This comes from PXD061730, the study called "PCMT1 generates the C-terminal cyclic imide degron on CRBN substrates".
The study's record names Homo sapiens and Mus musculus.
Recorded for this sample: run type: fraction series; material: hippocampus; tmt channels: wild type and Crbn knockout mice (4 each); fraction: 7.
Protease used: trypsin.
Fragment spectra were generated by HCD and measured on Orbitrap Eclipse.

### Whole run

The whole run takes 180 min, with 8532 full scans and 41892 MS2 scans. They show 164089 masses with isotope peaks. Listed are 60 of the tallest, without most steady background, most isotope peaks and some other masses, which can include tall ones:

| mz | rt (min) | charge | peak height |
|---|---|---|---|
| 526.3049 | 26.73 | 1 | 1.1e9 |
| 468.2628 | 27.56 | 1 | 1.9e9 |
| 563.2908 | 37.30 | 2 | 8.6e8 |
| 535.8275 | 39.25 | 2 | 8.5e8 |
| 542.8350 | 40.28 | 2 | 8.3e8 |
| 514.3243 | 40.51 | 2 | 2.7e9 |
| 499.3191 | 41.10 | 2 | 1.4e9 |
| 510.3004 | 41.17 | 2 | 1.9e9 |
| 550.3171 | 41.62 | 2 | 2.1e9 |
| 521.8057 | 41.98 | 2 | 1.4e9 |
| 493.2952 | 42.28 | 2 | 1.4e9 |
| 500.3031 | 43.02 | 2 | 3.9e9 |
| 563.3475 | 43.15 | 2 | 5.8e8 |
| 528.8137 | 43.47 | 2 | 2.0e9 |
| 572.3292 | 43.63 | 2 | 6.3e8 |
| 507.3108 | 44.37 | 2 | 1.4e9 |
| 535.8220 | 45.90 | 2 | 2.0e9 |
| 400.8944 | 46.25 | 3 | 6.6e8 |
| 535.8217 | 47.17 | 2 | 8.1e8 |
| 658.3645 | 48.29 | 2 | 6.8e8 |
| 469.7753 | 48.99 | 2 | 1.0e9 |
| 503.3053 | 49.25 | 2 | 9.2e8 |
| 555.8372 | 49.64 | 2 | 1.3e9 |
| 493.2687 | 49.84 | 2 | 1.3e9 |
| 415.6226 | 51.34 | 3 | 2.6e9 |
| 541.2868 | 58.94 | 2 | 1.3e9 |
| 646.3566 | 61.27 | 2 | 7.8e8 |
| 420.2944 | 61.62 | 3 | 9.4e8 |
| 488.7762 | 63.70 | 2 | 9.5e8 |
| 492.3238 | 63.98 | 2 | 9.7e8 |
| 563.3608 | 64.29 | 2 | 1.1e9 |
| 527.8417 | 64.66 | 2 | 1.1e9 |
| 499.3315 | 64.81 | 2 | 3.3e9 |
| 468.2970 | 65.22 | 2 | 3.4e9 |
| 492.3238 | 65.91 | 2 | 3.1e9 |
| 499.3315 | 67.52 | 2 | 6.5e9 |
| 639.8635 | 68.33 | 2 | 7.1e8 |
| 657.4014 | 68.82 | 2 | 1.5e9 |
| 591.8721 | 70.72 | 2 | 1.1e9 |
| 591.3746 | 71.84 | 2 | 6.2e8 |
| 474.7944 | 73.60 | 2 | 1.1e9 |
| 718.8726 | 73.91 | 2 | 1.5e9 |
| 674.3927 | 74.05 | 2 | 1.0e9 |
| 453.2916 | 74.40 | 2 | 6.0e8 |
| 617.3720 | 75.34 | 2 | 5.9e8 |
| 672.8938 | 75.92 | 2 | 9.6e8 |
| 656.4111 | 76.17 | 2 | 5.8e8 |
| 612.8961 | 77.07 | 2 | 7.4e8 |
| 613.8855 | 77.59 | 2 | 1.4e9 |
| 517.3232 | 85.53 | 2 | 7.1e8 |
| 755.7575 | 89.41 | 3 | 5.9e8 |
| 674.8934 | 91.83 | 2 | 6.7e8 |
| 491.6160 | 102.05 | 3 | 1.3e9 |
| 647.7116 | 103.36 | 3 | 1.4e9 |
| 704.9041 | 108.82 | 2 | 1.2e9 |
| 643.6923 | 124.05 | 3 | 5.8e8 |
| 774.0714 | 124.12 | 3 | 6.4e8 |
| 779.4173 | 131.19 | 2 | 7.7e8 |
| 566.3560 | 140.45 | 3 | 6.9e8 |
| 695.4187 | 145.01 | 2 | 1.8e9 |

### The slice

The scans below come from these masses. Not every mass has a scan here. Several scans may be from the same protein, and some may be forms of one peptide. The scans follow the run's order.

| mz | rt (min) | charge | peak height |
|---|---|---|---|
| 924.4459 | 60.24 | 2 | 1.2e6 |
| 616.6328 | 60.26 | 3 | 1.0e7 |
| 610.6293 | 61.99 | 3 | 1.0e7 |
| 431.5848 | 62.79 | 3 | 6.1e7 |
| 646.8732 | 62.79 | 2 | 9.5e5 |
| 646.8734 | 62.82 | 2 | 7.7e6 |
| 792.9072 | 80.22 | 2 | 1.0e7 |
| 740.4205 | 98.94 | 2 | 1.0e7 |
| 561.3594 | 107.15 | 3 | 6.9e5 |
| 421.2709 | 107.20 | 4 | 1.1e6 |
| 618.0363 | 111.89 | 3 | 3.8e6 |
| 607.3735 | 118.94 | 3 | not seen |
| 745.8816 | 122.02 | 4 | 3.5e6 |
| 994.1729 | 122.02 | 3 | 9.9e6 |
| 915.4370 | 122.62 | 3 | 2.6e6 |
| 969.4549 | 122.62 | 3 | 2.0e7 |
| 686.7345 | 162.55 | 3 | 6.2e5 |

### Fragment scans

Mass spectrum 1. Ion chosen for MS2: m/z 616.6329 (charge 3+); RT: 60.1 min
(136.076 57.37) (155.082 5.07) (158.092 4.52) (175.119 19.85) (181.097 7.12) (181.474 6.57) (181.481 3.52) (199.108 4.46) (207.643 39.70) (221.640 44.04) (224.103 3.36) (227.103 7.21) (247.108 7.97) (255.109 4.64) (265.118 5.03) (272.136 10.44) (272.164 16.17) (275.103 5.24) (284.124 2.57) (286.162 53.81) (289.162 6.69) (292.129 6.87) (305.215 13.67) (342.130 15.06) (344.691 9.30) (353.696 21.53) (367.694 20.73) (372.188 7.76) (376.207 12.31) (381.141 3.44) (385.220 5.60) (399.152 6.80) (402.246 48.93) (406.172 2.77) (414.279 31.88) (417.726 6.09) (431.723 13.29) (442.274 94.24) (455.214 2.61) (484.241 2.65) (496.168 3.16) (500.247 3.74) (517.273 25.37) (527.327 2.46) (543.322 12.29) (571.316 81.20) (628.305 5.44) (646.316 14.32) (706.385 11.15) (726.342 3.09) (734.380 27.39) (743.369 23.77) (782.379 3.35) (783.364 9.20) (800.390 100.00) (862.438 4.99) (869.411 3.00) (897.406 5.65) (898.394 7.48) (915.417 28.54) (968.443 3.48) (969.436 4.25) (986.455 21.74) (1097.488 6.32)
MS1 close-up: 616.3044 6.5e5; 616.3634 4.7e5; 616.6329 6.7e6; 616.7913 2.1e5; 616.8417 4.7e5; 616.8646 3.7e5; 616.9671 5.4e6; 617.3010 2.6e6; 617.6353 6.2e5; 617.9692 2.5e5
Top candidate: [+304.2071]-HEYQAN[+0.9840]GPEDLNR (0.99)
Source protein: Destrin (Dstn, Q9R0P5)
Annotated peaks:
y7	800.390
b1	442.274
b2	571.316
immonium Y	136.076
b2^2	286.162
y3	402.246
b1^2	221.640
a1	414.279
y8	915.417
b3	734.380
y4	517.273
y6	743.369
y9	986.455
b3^2	367.694
y1	175.119
int PED	342.130
y5	646.316
tag ion	305.215
b4^2	431.723
a2	543.322
a3	706.385
y2-NH3	272.136
y7-NH3	783.364
y6^2	372.188
y8-NH3	898.394
int PE	227.103
int YQ	292.129
int N[+0.9840]GPE	399.152
y2	289.162
y10-NH3	1097.488
y8-H2O	897.406
y3-NH3	385.220
y5-H2O	628.305
int GP	155.082
b4	862.438
y1-NH3	158.092
int PE-CO	199.108
y9-NH3	969.436
y4-NH3	500.247
y9-H2O	968.443
y7-H2O	782.379
y6-NH3	726.342
int PEDL	455.214
int GPE	284.124

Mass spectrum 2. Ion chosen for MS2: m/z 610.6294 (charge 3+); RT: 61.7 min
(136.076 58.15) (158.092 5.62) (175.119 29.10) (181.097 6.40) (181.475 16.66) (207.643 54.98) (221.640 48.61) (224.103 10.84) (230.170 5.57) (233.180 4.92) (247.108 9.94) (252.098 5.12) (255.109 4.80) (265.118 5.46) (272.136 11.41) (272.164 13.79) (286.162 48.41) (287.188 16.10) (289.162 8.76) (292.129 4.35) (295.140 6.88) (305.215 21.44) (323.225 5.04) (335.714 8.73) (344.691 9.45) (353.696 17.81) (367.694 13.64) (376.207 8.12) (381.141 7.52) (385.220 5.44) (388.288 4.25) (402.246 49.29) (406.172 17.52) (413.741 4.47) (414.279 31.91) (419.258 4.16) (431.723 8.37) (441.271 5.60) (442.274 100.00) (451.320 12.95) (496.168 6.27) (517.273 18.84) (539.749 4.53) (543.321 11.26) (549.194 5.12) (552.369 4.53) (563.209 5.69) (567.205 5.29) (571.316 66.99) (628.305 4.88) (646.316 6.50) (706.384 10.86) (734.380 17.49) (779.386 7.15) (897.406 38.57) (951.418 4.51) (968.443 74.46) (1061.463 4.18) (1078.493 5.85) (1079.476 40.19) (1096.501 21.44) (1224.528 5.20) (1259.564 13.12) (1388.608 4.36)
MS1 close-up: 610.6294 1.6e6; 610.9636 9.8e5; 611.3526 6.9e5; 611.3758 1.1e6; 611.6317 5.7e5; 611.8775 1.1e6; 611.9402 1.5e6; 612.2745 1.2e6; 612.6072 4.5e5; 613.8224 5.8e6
Relative to scan 1, this peptide measures about 18.01 Da lighter. Recurring here: scan 1's b3, b3^2, b4^2, y1, y2, y3, y4 and y5. Moved by the same mass: that scan's y8 to 897.406, y9 to 968.443.
Top candidate: [+304.2071]-HEYQAN[-17.0265]GPEDLNR (0.70)
Source protein: Destrin (Dstn, Q9R0P5), if the peptide is right
Annotated peaks:
b1	442.274
y9	968.443
b2	571.316
immonium Y	136.076
y3	402.246
b1^2	221.640
b2^2	286.162
y10-NH3	1079.476
y8	897.406
a1	414.279
y1	175.119
tag ion	305.215
y10	1096.501
y4	517.273
b3	734.380
b3^2	367.694
y11	1259.564
y2-NH3	272.136
a2	543.321
a3	706.384
y2	289.162
b4^2	431.723
int N[-17.0265]GPE	381.141
y5	646.316
y10-H2O	1078.493
y1-NH3	158.092
y3-NH3	385.220
int N[-17.0265]GP	252.098
y5-H2O	628.305
y10-H2O^2	539.749
y9-NH3	951.418
y12	1388.608
int YQ	292.129

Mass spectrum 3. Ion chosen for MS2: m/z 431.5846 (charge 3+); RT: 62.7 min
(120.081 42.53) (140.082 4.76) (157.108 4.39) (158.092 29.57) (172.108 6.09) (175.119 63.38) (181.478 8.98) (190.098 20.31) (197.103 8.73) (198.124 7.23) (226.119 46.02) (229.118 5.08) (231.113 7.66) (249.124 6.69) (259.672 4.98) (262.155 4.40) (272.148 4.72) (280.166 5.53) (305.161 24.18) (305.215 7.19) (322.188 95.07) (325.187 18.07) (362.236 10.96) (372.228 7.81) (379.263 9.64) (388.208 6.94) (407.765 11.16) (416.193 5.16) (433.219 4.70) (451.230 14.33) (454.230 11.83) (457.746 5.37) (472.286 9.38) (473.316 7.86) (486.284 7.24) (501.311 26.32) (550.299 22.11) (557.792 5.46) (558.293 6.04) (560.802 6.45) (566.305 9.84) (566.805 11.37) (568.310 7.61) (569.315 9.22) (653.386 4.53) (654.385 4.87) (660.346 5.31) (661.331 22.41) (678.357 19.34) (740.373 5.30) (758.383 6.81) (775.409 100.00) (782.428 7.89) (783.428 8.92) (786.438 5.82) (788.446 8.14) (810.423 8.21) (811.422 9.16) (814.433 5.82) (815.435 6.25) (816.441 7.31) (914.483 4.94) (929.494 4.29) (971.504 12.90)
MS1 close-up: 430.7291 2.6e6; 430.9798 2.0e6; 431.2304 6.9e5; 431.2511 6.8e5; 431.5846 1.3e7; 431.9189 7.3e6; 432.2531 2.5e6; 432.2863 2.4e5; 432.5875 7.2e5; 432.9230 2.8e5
Top candidate: [+304.2071]-GRPQVEFR (0.99)
Source protein: Neural cell adhesion molecule L1 (L1cam, P11627)
Annotated peaks:
y6	775.409
y2	322.188
y1	175.119
y3^2	226.119
immonium F	120.081
y1-NH3	158.092
b2-NH3	501.311
y2-NH3	305.161
y5-NH3	661.331
y4	550.299
y5	678.357
int PQV	325.187
y3	451.230
int PQVE	454.230
b1	362.236
b4^2	372.228
b6^2	486.284
tag ion	305.215
y6^2	388.208
y6-NH3	758.383
y7-NH3^2	457.746
y5-H2O	660.346
int VE	229.118
b2^2	259.672
y7-NH3	914.483
y3-H2O	433.219
y1-H2O	157.108

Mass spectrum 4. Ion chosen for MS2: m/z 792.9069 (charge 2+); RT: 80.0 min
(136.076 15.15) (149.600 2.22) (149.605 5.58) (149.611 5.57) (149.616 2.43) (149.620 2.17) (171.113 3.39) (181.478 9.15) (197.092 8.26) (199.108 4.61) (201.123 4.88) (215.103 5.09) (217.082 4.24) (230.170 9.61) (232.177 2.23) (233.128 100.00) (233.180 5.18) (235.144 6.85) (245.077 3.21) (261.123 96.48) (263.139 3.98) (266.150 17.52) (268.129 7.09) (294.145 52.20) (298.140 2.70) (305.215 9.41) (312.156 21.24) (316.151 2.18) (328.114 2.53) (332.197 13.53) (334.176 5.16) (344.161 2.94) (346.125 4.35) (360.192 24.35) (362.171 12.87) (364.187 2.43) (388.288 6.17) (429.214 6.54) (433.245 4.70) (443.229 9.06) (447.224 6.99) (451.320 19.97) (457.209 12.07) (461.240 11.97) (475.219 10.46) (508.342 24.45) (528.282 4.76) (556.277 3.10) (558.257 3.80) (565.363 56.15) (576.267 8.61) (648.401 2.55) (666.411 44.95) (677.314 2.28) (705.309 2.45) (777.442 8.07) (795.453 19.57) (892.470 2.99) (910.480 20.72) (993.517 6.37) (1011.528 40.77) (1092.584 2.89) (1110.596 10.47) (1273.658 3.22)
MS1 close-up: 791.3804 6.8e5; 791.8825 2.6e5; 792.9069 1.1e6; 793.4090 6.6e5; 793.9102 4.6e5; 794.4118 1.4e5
Top candidate: [+42.0106]-ATPYVTDETGGK[+304.2071] (0.99)
Source protein: Isoform 2 of Partner of Y14 and mago (Pym1, Q8CHP5-2) (or a close relative)
Annotated peaks:
int PY-CO	233.128
int PY	261.123
y3	565.363
b3-H2O	294.145
y4	666.411
y7	1011.528
y2	508.342
int PYV	360.192
b3	312.156
y6	910.480
y1	451.320
y5	795.453
immonium Y	136.076
int TPY	362.171
b4-H2O	457.209
int TPYV	461.240
y8	1110.596
b4	475.219
tag ion	305.215
int PYVTD	576.267
b2-H2O	197.092
y5-H2O	777.442
a4	447.224
int YV-CO	235.144
y7-H2O	993.517
b2	215.103
int VT	201.123
int TP	199.108
int TDE	346.125
int TD	217.082
int YV	263.139
int TP-CO	171.113
y9	1273.658
int DE	245.077
b5-H2O	556.277
y6-H2O	892.470
int TPY-H2O	344.161
y8-H2O	1092.584
int VTD-H2O	298.140
y4-H2O	648.401
int TDE-H2O	328.114
int PYVTDE	705.309
int YVT	364.187
int VTD	316.151

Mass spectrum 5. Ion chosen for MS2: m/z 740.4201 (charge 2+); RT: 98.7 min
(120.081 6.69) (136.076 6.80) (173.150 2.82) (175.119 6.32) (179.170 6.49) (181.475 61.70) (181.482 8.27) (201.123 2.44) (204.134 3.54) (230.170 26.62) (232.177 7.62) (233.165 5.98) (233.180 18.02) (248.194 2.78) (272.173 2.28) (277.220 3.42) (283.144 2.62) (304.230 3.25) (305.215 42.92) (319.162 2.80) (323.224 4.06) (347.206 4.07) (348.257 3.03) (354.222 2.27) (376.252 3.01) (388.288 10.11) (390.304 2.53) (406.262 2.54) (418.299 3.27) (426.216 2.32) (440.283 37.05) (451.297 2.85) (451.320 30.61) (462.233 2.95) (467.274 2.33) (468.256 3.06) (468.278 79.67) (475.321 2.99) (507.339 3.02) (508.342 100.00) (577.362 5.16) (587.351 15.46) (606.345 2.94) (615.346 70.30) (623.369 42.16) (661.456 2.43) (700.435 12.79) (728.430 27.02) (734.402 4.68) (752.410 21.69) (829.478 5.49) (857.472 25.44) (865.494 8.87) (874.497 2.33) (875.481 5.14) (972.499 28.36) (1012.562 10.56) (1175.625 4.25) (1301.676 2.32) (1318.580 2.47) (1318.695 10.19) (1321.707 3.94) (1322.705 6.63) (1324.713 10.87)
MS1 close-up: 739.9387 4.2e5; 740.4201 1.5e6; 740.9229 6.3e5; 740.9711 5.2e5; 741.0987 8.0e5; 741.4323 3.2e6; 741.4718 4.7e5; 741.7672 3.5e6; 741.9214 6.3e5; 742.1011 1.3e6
Top candidate: [+304.2071]-YFIEDGK[+304.2071] (0.95)
Source protein: Neural cell adhesion molecule L1 (L1cam, P11627)
Annotated peaks:
y2	508.342
b1	468.278
b2	615.346
tag ion	305.215
y3	623.369
a1	440.283
y1	451.320
b5	972.499
b3	728.430
b4	857.472
y4	752.410
a2	587.351
a3	700.435
y6	1012.562
y5	865.494
immonium Y	136.076
immonium F	120.081
a4	829.478
y4-H2O	734.402
y3-NH3	606.345

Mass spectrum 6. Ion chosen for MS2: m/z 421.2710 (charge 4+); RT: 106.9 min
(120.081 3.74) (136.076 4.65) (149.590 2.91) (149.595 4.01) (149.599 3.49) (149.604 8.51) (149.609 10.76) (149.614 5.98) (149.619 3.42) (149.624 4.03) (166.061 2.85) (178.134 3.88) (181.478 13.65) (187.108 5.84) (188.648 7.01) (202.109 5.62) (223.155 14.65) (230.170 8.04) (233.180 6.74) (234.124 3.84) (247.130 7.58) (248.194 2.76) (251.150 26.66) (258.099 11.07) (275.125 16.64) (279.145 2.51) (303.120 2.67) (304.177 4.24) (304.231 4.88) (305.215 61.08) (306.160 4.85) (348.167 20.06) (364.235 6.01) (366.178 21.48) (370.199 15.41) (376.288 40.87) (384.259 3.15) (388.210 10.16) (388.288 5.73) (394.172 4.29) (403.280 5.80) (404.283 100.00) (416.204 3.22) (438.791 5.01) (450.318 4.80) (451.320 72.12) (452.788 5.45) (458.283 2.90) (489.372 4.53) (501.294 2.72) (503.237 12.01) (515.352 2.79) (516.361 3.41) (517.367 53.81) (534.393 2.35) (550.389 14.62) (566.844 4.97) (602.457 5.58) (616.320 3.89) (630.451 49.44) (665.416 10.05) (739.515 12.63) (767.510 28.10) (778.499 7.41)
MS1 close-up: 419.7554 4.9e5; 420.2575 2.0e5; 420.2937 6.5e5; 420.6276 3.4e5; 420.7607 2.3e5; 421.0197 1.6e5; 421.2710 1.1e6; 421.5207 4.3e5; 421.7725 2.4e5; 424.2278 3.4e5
Top candidate: [+304.2071]-VLLHHLDVK[+304.2071] (0.99)
Source protein: Neural cell adhesion molecule L1 (L1cam, P11627)
Annotated peaks:
b1	404.283
y1	451.320
tag ion	305.215
b2	517.367
b3	630.451
a1	376.288
b4	767.510
int LH	251.150
int HLD	366.178
int HH	275.125
int LH-CO	223.155
y2	550.389
a4	739.515
int HHLD	503.237
int LHH	388.210
y3	665.416
int HH-CO	247.130
y4	778.499
int LLH	364.235
a3	602.457
b5^2	452.788
b7^2	566.844
a2	489.372
b4^2	384.259
y5^2	458.283
int LLHH	501.294

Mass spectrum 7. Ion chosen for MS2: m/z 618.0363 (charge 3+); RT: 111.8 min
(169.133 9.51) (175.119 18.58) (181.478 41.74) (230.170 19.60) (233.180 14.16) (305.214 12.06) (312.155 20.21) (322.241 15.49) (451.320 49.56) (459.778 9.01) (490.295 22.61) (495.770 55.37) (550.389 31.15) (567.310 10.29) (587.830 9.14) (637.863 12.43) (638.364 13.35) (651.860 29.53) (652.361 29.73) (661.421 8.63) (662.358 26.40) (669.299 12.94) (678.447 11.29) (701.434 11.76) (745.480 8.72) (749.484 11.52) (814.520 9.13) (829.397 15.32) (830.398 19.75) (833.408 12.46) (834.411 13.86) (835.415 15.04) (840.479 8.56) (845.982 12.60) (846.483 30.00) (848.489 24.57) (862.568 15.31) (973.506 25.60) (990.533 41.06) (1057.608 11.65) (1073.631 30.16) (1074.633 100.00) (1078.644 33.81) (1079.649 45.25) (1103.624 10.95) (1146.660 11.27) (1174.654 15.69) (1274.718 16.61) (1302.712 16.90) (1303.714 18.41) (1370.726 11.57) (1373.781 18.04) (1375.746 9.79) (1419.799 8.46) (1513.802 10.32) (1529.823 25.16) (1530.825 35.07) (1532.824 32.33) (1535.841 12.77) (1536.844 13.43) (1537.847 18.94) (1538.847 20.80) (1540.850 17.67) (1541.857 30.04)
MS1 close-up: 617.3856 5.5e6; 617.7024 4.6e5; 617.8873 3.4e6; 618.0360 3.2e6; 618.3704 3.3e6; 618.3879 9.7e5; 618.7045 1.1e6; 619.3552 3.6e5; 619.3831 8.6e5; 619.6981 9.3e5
Top candidate: [+304.2071]-W[+31.9898]RPVDLAQVK[+304.2071] (0.90)
Source protein: Neural cell adhesion molecule L1 (L1cam, P11627)
Annotated peaks:
b5^2	495.770
y1	451.320
b5	990.533
y2	550.389
b8^2 13C	652.361
b8^2	651.860
b2-NH3	662.358
b5-NH3	973.506
int PVD	312.155
b8 13C	1303.714
b8	1302.712
a8	1274.718
b7	1174.654
y5	862.568
tag ion	305.214
y4	749.484
y3	678.447
a7	1146.660
b6	1103.624
b7^2	587.830
y3-NH3	661.421

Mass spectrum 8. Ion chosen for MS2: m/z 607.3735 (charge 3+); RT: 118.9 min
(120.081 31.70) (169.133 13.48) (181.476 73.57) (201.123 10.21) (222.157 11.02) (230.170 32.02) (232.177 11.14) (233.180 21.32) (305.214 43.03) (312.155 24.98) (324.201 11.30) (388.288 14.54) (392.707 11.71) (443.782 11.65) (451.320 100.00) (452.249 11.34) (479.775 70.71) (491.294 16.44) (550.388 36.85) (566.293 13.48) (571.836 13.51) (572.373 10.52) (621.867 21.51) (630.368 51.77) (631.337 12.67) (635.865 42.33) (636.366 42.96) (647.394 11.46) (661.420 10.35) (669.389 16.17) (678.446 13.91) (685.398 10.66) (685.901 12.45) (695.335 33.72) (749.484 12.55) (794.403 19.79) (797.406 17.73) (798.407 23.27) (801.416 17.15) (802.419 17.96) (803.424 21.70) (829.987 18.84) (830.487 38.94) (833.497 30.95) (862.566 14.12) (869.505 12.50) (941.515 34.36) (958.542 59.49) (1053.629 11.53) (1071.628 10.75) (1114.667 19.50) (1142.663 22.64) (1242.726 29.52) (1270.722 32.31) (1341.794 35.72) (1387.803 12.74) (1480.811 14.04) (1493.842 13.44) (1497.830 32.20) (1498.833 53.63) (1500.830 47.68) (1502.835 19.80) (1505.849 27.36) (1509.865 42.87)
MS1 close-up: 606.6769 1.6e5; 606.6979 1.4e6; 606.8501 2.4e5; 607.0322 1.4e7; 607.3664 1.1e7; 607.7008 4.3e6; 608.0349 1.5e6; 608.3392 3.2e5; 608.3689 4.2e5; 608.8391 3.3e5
Compared with scan 7, this peptide measures about 31.99 Da lighter. Recurring here: scan 7's y1, y2, y3, y4 and y5. Moved by the same mass, divided by the ion's charge: scan 7's b5 to 958.542, b5^2 to 479.775, b6 to 1071.628, b7 to 1142.663, b7^2 to 571.836.
Top candidate: [+304.2071]-WRPVDLAQVK[+304.2071] (0.99)
Source protein: Neural cell adhesion molecule L1 (L1cam, P11627)
Annotated peaks:
y1	451.320
b5^2	479.775
b5	958.542
b2-NH3	630.368
tag ion	305.214
b8^2 13C	636.366
b8^2	635.865
y2	550.388
b5-NH3	941.515
b8	1270.722
a8	1242.726
int PVD	312.155
b7	1142.663
a7	1114.667
b1	491.294
y5	862.566
y3	678.446
b7^2	571.836
y4	749.484
b9^2 13C	685.901
b2	647.394
b2^2	324.201
b6	1071.628
b9^2	685.398
y3-NH3	661.420

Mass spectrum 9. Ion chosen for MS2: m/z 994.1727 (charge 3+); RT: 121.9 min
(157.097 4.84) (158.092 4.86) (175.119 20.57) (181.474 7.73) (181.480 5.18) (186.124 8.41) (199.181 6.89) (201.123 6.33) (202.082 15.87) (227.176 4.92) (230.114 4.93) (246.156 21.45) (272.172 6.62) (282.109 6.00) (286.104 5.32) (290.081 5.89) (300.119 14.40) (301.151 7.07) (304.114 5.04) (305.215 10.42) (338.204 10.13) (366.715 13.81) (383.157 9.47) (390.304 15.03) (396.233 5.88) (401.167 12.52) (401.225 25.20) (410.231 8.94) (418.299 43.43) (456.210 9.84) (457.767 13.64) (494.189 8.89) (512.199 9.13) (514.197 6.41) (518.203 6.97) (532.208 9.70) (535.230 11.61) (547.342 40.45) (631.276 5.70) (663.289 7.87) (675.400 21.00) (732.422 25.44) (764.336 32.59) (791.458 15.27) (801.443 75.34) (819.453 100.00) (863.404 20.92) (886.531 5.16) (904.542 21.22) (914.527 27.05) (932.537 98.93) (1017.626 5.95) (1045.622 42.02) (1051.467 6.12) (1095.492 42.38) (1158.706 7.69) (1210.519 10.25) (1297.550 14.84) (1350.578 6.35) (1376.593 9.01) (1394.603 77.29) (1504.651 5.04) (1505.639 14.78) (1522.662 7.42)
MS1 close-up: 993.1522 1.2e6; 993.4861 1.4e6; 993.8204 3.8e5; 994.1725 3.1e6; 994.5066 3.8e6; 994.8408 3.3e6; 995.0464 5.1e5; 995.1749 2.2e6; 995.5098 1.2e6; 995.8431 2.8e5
Top candidate: [+304.2071]-IEQGSLILSNVQPSDTMVTQC[+57.0215]EAR (0.99)
Source protein: a variant or close relative of Neural cell adhesion molecule L1 (L1cam, P11627)
Annotated peaks:
b5	819.453
b6	932.537
y12	1394.603
b5-H2O	801.443
b1	418.299
y9	1095.492
b7	1045.622
b2	547.342
y6	764.336
b6-H2O	914.527
b4	732.422
y2	246.156
a6	904.542
b3	675.400
y7	863.404
y1	175.119
int SN	202.082
a5	791.458
a1	390.304
y11	1297.550
y13-NH3	1505.639
int PSD	300.119
int PSDT	401.167
y4	535.230
tag ion	305.215
y10	1210.519
int PSDTM	532.208
y12-H2O	1376.593
y5	663.289
b8	1158.706
y13	1522.662
int SNV	301.151
y4-NH3	518.203
int LI-CO	199.181
int SL	201.123
int PSD-H2O	282.109
a7	1017.626
int C[+57.0215]E	290.081
int PSDTMV	631.276
int SDT-H2O	286.104
y13-H2O	1504.651
int SDT	304.114
int TQ	230.114
int LI	227.176
y1-NH3	158.092

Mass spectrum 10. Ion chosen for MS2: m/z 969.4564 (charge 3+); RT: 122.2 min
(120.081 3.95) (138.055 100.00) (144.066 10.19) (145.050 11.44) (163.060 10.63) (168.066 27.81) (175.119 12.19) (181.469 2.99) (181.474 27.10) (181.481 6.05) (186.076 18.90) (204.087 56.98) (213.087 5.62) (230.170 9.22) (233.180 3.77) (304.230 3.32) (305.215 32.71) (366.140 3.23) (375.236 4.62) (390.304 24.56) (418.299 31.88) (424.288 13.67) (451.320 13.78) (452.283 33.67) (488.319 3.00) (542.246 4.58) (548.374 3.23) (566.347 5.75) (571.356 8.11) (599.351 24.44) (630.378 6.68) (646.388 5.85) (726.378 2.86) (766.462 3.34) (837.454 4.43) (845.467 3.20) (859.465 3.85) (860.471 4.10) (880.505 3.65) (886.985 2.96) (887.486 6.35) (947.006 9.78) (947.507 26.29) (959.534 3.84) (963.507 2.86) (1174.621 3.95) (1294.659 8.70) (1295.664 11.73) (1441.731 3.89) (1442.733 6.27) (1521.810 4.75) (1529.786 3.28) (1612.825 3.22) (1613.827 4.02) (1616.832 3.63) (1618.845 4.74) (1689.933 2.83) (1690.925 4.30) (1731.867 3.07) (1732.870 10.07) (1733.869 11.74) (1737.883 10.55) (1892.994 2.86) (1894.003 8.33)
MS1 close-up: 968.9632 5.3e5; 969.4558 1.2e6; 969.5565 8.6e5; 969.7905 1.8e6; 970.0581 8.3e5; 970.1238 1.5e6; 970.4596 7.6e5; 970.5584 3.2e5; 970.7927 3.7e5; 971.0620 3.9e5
Top candidate: [+304.2071]-FFPYAN[+1216.4229]GTLSIR (0.90)
Source protein: Neural cell adhesion molecule L1 (L1cam, P11627)
Annotated peaks:
oxonium HexNAc fragment	138.055
oxonium HexNAc	204.087
b1	452.283
tag ion	305.215
oxonium HexNAc-2H2O	168.066
b2	599.351
oxonium HexNAc-H2O	186.076
a1	424.288
y1	175.119
oxonium HexNAc fragment	144.066
Y1^2	947.006
a2	571.356
y6	646.388
y3	375.236
Y0 13C	1690.925
b4 13C	860.471
immonium F	120.081
b4	859.465
oxonium HexHexNAc	366.140
Y0^2	845.467
y4	488.319
Y1	1892.994
Y0	1689.933

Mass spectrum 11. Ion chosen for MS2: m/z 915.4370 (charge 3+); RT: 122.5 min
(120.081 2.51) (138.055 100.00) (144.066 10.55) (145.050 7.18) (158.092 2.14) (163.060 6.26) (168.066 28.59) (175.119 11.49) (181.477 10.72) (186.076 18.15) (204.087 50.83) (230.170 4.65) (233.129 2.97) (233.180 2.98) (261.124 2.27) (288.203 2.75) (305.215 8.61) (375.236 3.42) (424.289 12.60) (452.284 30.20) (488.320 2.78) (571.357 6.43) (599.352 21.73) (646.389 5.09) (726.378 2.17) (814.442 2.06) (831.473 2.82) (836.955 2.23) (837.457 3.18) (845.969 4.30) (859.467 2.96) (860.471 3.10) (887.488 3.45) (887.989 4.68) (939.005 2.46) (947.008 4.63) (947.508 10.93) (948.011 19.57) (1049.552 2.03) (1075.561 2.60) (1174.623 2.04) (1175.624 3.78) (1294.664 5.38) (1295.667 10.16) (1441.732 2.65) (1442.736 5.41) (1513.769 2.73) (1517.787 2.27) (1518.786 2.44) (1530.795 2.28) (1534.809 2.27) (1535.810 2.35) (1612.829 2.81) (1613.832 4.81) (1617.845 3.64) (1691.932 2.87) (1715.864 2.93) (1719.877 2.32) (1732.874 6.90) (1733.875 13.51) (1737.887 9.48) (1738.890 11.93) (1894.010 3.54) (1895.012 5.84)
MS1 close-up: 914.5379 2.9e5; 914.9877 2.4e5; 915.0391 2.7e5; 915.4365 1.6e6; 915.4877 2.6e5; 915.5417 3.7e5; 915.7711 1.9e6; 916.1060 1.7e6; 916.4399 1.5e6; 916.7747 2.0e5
Top candidate: none found

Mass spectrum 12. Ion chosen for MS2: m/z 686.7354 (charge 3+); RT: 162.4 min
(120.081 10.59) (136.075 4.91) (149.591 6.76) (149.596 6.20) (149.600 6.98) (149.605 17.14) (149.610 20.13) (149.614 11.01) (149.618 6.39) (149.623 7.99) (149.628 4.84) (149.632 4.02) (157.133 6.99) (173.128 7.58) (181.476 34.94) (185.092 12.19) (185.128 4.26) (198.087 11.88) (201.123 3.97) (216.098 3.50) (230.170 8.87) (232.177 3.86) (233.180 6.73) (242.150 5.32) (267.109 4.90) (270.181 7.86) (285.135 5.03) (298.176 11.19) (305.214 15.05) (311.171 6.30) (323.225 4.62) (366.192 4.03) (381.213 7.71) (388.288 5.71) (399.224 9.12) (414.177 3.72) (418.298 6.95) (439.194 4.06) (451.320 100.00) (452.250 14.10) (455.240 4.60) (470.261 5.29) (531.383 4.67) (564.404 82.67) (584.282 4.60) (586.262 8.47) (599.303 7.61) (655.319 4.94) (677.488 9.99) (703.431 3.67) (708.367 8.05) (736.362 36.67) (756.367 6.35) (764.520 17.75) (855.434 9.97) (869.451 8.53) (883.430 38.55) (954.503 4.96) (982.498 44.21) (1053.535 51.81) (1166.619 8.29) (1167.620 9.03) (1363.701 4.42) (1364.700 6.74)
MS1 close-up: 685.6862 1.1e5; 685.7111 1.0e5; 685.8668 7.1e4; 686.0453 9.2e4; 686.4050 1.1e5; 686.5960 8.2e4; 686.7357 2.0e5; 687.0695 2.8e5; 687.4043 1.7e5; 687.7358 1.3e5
Top candidate: [+42.0106]-AALTAEHFVALQSLLK[+304.2071] (0.99)
Source protein: COMM domain-containing protein 9 (Commd9, Q8K2Q0)
Annotated peaks:
y1	451.320
y2	564.404
b10	1053.535
b9	982.498
b8	883.430
b7	736.362
y4	764.520
tag ion	305.214
b5-H2O	452.250
b2	185.092
int QS-H2O	198.087
b3	298.176
immonium F	120.081
y3	677.488
a8	855.434
b4	399.224
b11 13C	1167.620
b11	1166.619
a7	708.367
a3	270.181
b4-H2O	381.213
b6	599.303
int SL-CO	173.128
int AL-CO	157.133
b13-H2O 13C	1364.700
int LQ	242.150
b5	470.261
int HF	285.135
a9	954.503
int EH	267.109
int HFVA	455.240
b13-H2O	1363.701
int AL	185.128
int TAEH	439.194
int SL	201.123
int EHF	414.177
int QS	216.098

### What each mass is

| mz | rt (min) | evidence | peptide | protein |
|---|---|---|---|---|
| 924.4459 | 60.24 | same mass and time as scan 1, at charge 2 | [+304.2071]-HEYQAN[+0.9840]GPEDLNR | Dstn |
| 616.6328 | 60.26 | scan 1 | [+304.2071]-HEYQAN[+0.9840]GPEDLNR | Dstn |
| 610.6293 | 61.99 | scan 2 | [+304.2071]-HEYQAN[-17.0265]GPEDLNR (uncertain) | Dstn, if the peptide is right |
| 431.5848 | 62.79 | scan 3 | [+304.2071]-GRPQVEFR | L1cam |
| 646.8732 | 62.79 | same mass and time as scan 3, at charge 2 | [+304.2071]-GRPQVEFR | L1cam |
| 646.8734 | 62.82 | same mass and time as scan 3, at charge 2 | [+304.2071]-GRPQVEFR | L1cam |
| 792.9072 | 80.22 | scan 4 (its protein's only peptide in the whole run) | [+42.0106]-ATPYVTDETGGK[+304.2071] | Pym1 (or a close relative) (rests on one peptide) |
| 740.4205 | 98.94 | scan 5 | [+304.2071]-YFIEDGK[+304.2071] | L1cam |
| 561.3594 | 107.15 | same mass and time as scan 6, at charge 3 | [+304.2071]-VLLHHLDVK[+304.2071] | L1cam |
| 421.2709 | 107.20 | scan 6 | [+304.2071]-VLLHHLDVK[+304.2071] | L1cam |
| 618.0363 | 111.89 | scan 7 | [+304.2071]-W[+31.9898]RPVDLAQVK[+304.2071] | L1cam |
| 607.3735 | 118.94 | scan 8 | [+304.2071]-WRPVDLAQVK[+304.2071] | L1cam |
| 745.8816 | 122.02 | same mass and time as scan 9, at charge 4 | [+304.2071]-IEQGSLILSNVQPSDTMVTQC[+57.0215]EAR | a variant or close relative of L1cam |
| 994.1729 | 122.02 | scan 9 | [+304.2071]-IEQGSLILSNVQPSDTMVTQC[+57.0215]EAR | a variant or close relative of L1cam |
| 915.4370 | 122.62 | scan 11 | no label | - |
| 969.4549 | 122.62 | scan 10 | [+304.2071]-FFPYAN[+1216.4229]GTLSIR | L1cam |
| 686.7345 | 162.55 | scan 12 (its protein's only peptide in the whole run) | [+42.0106]-AALTAEHFVALQSLLK[+304.2071] | Commd9 (rests on one peptide) |

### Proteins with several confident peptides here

- Scans 3, 5, 6, 7, 8, 9 and 10: 6 peptides of Neural cell adhesion molecule L1 (L1cam, P11627) or of its close relatives.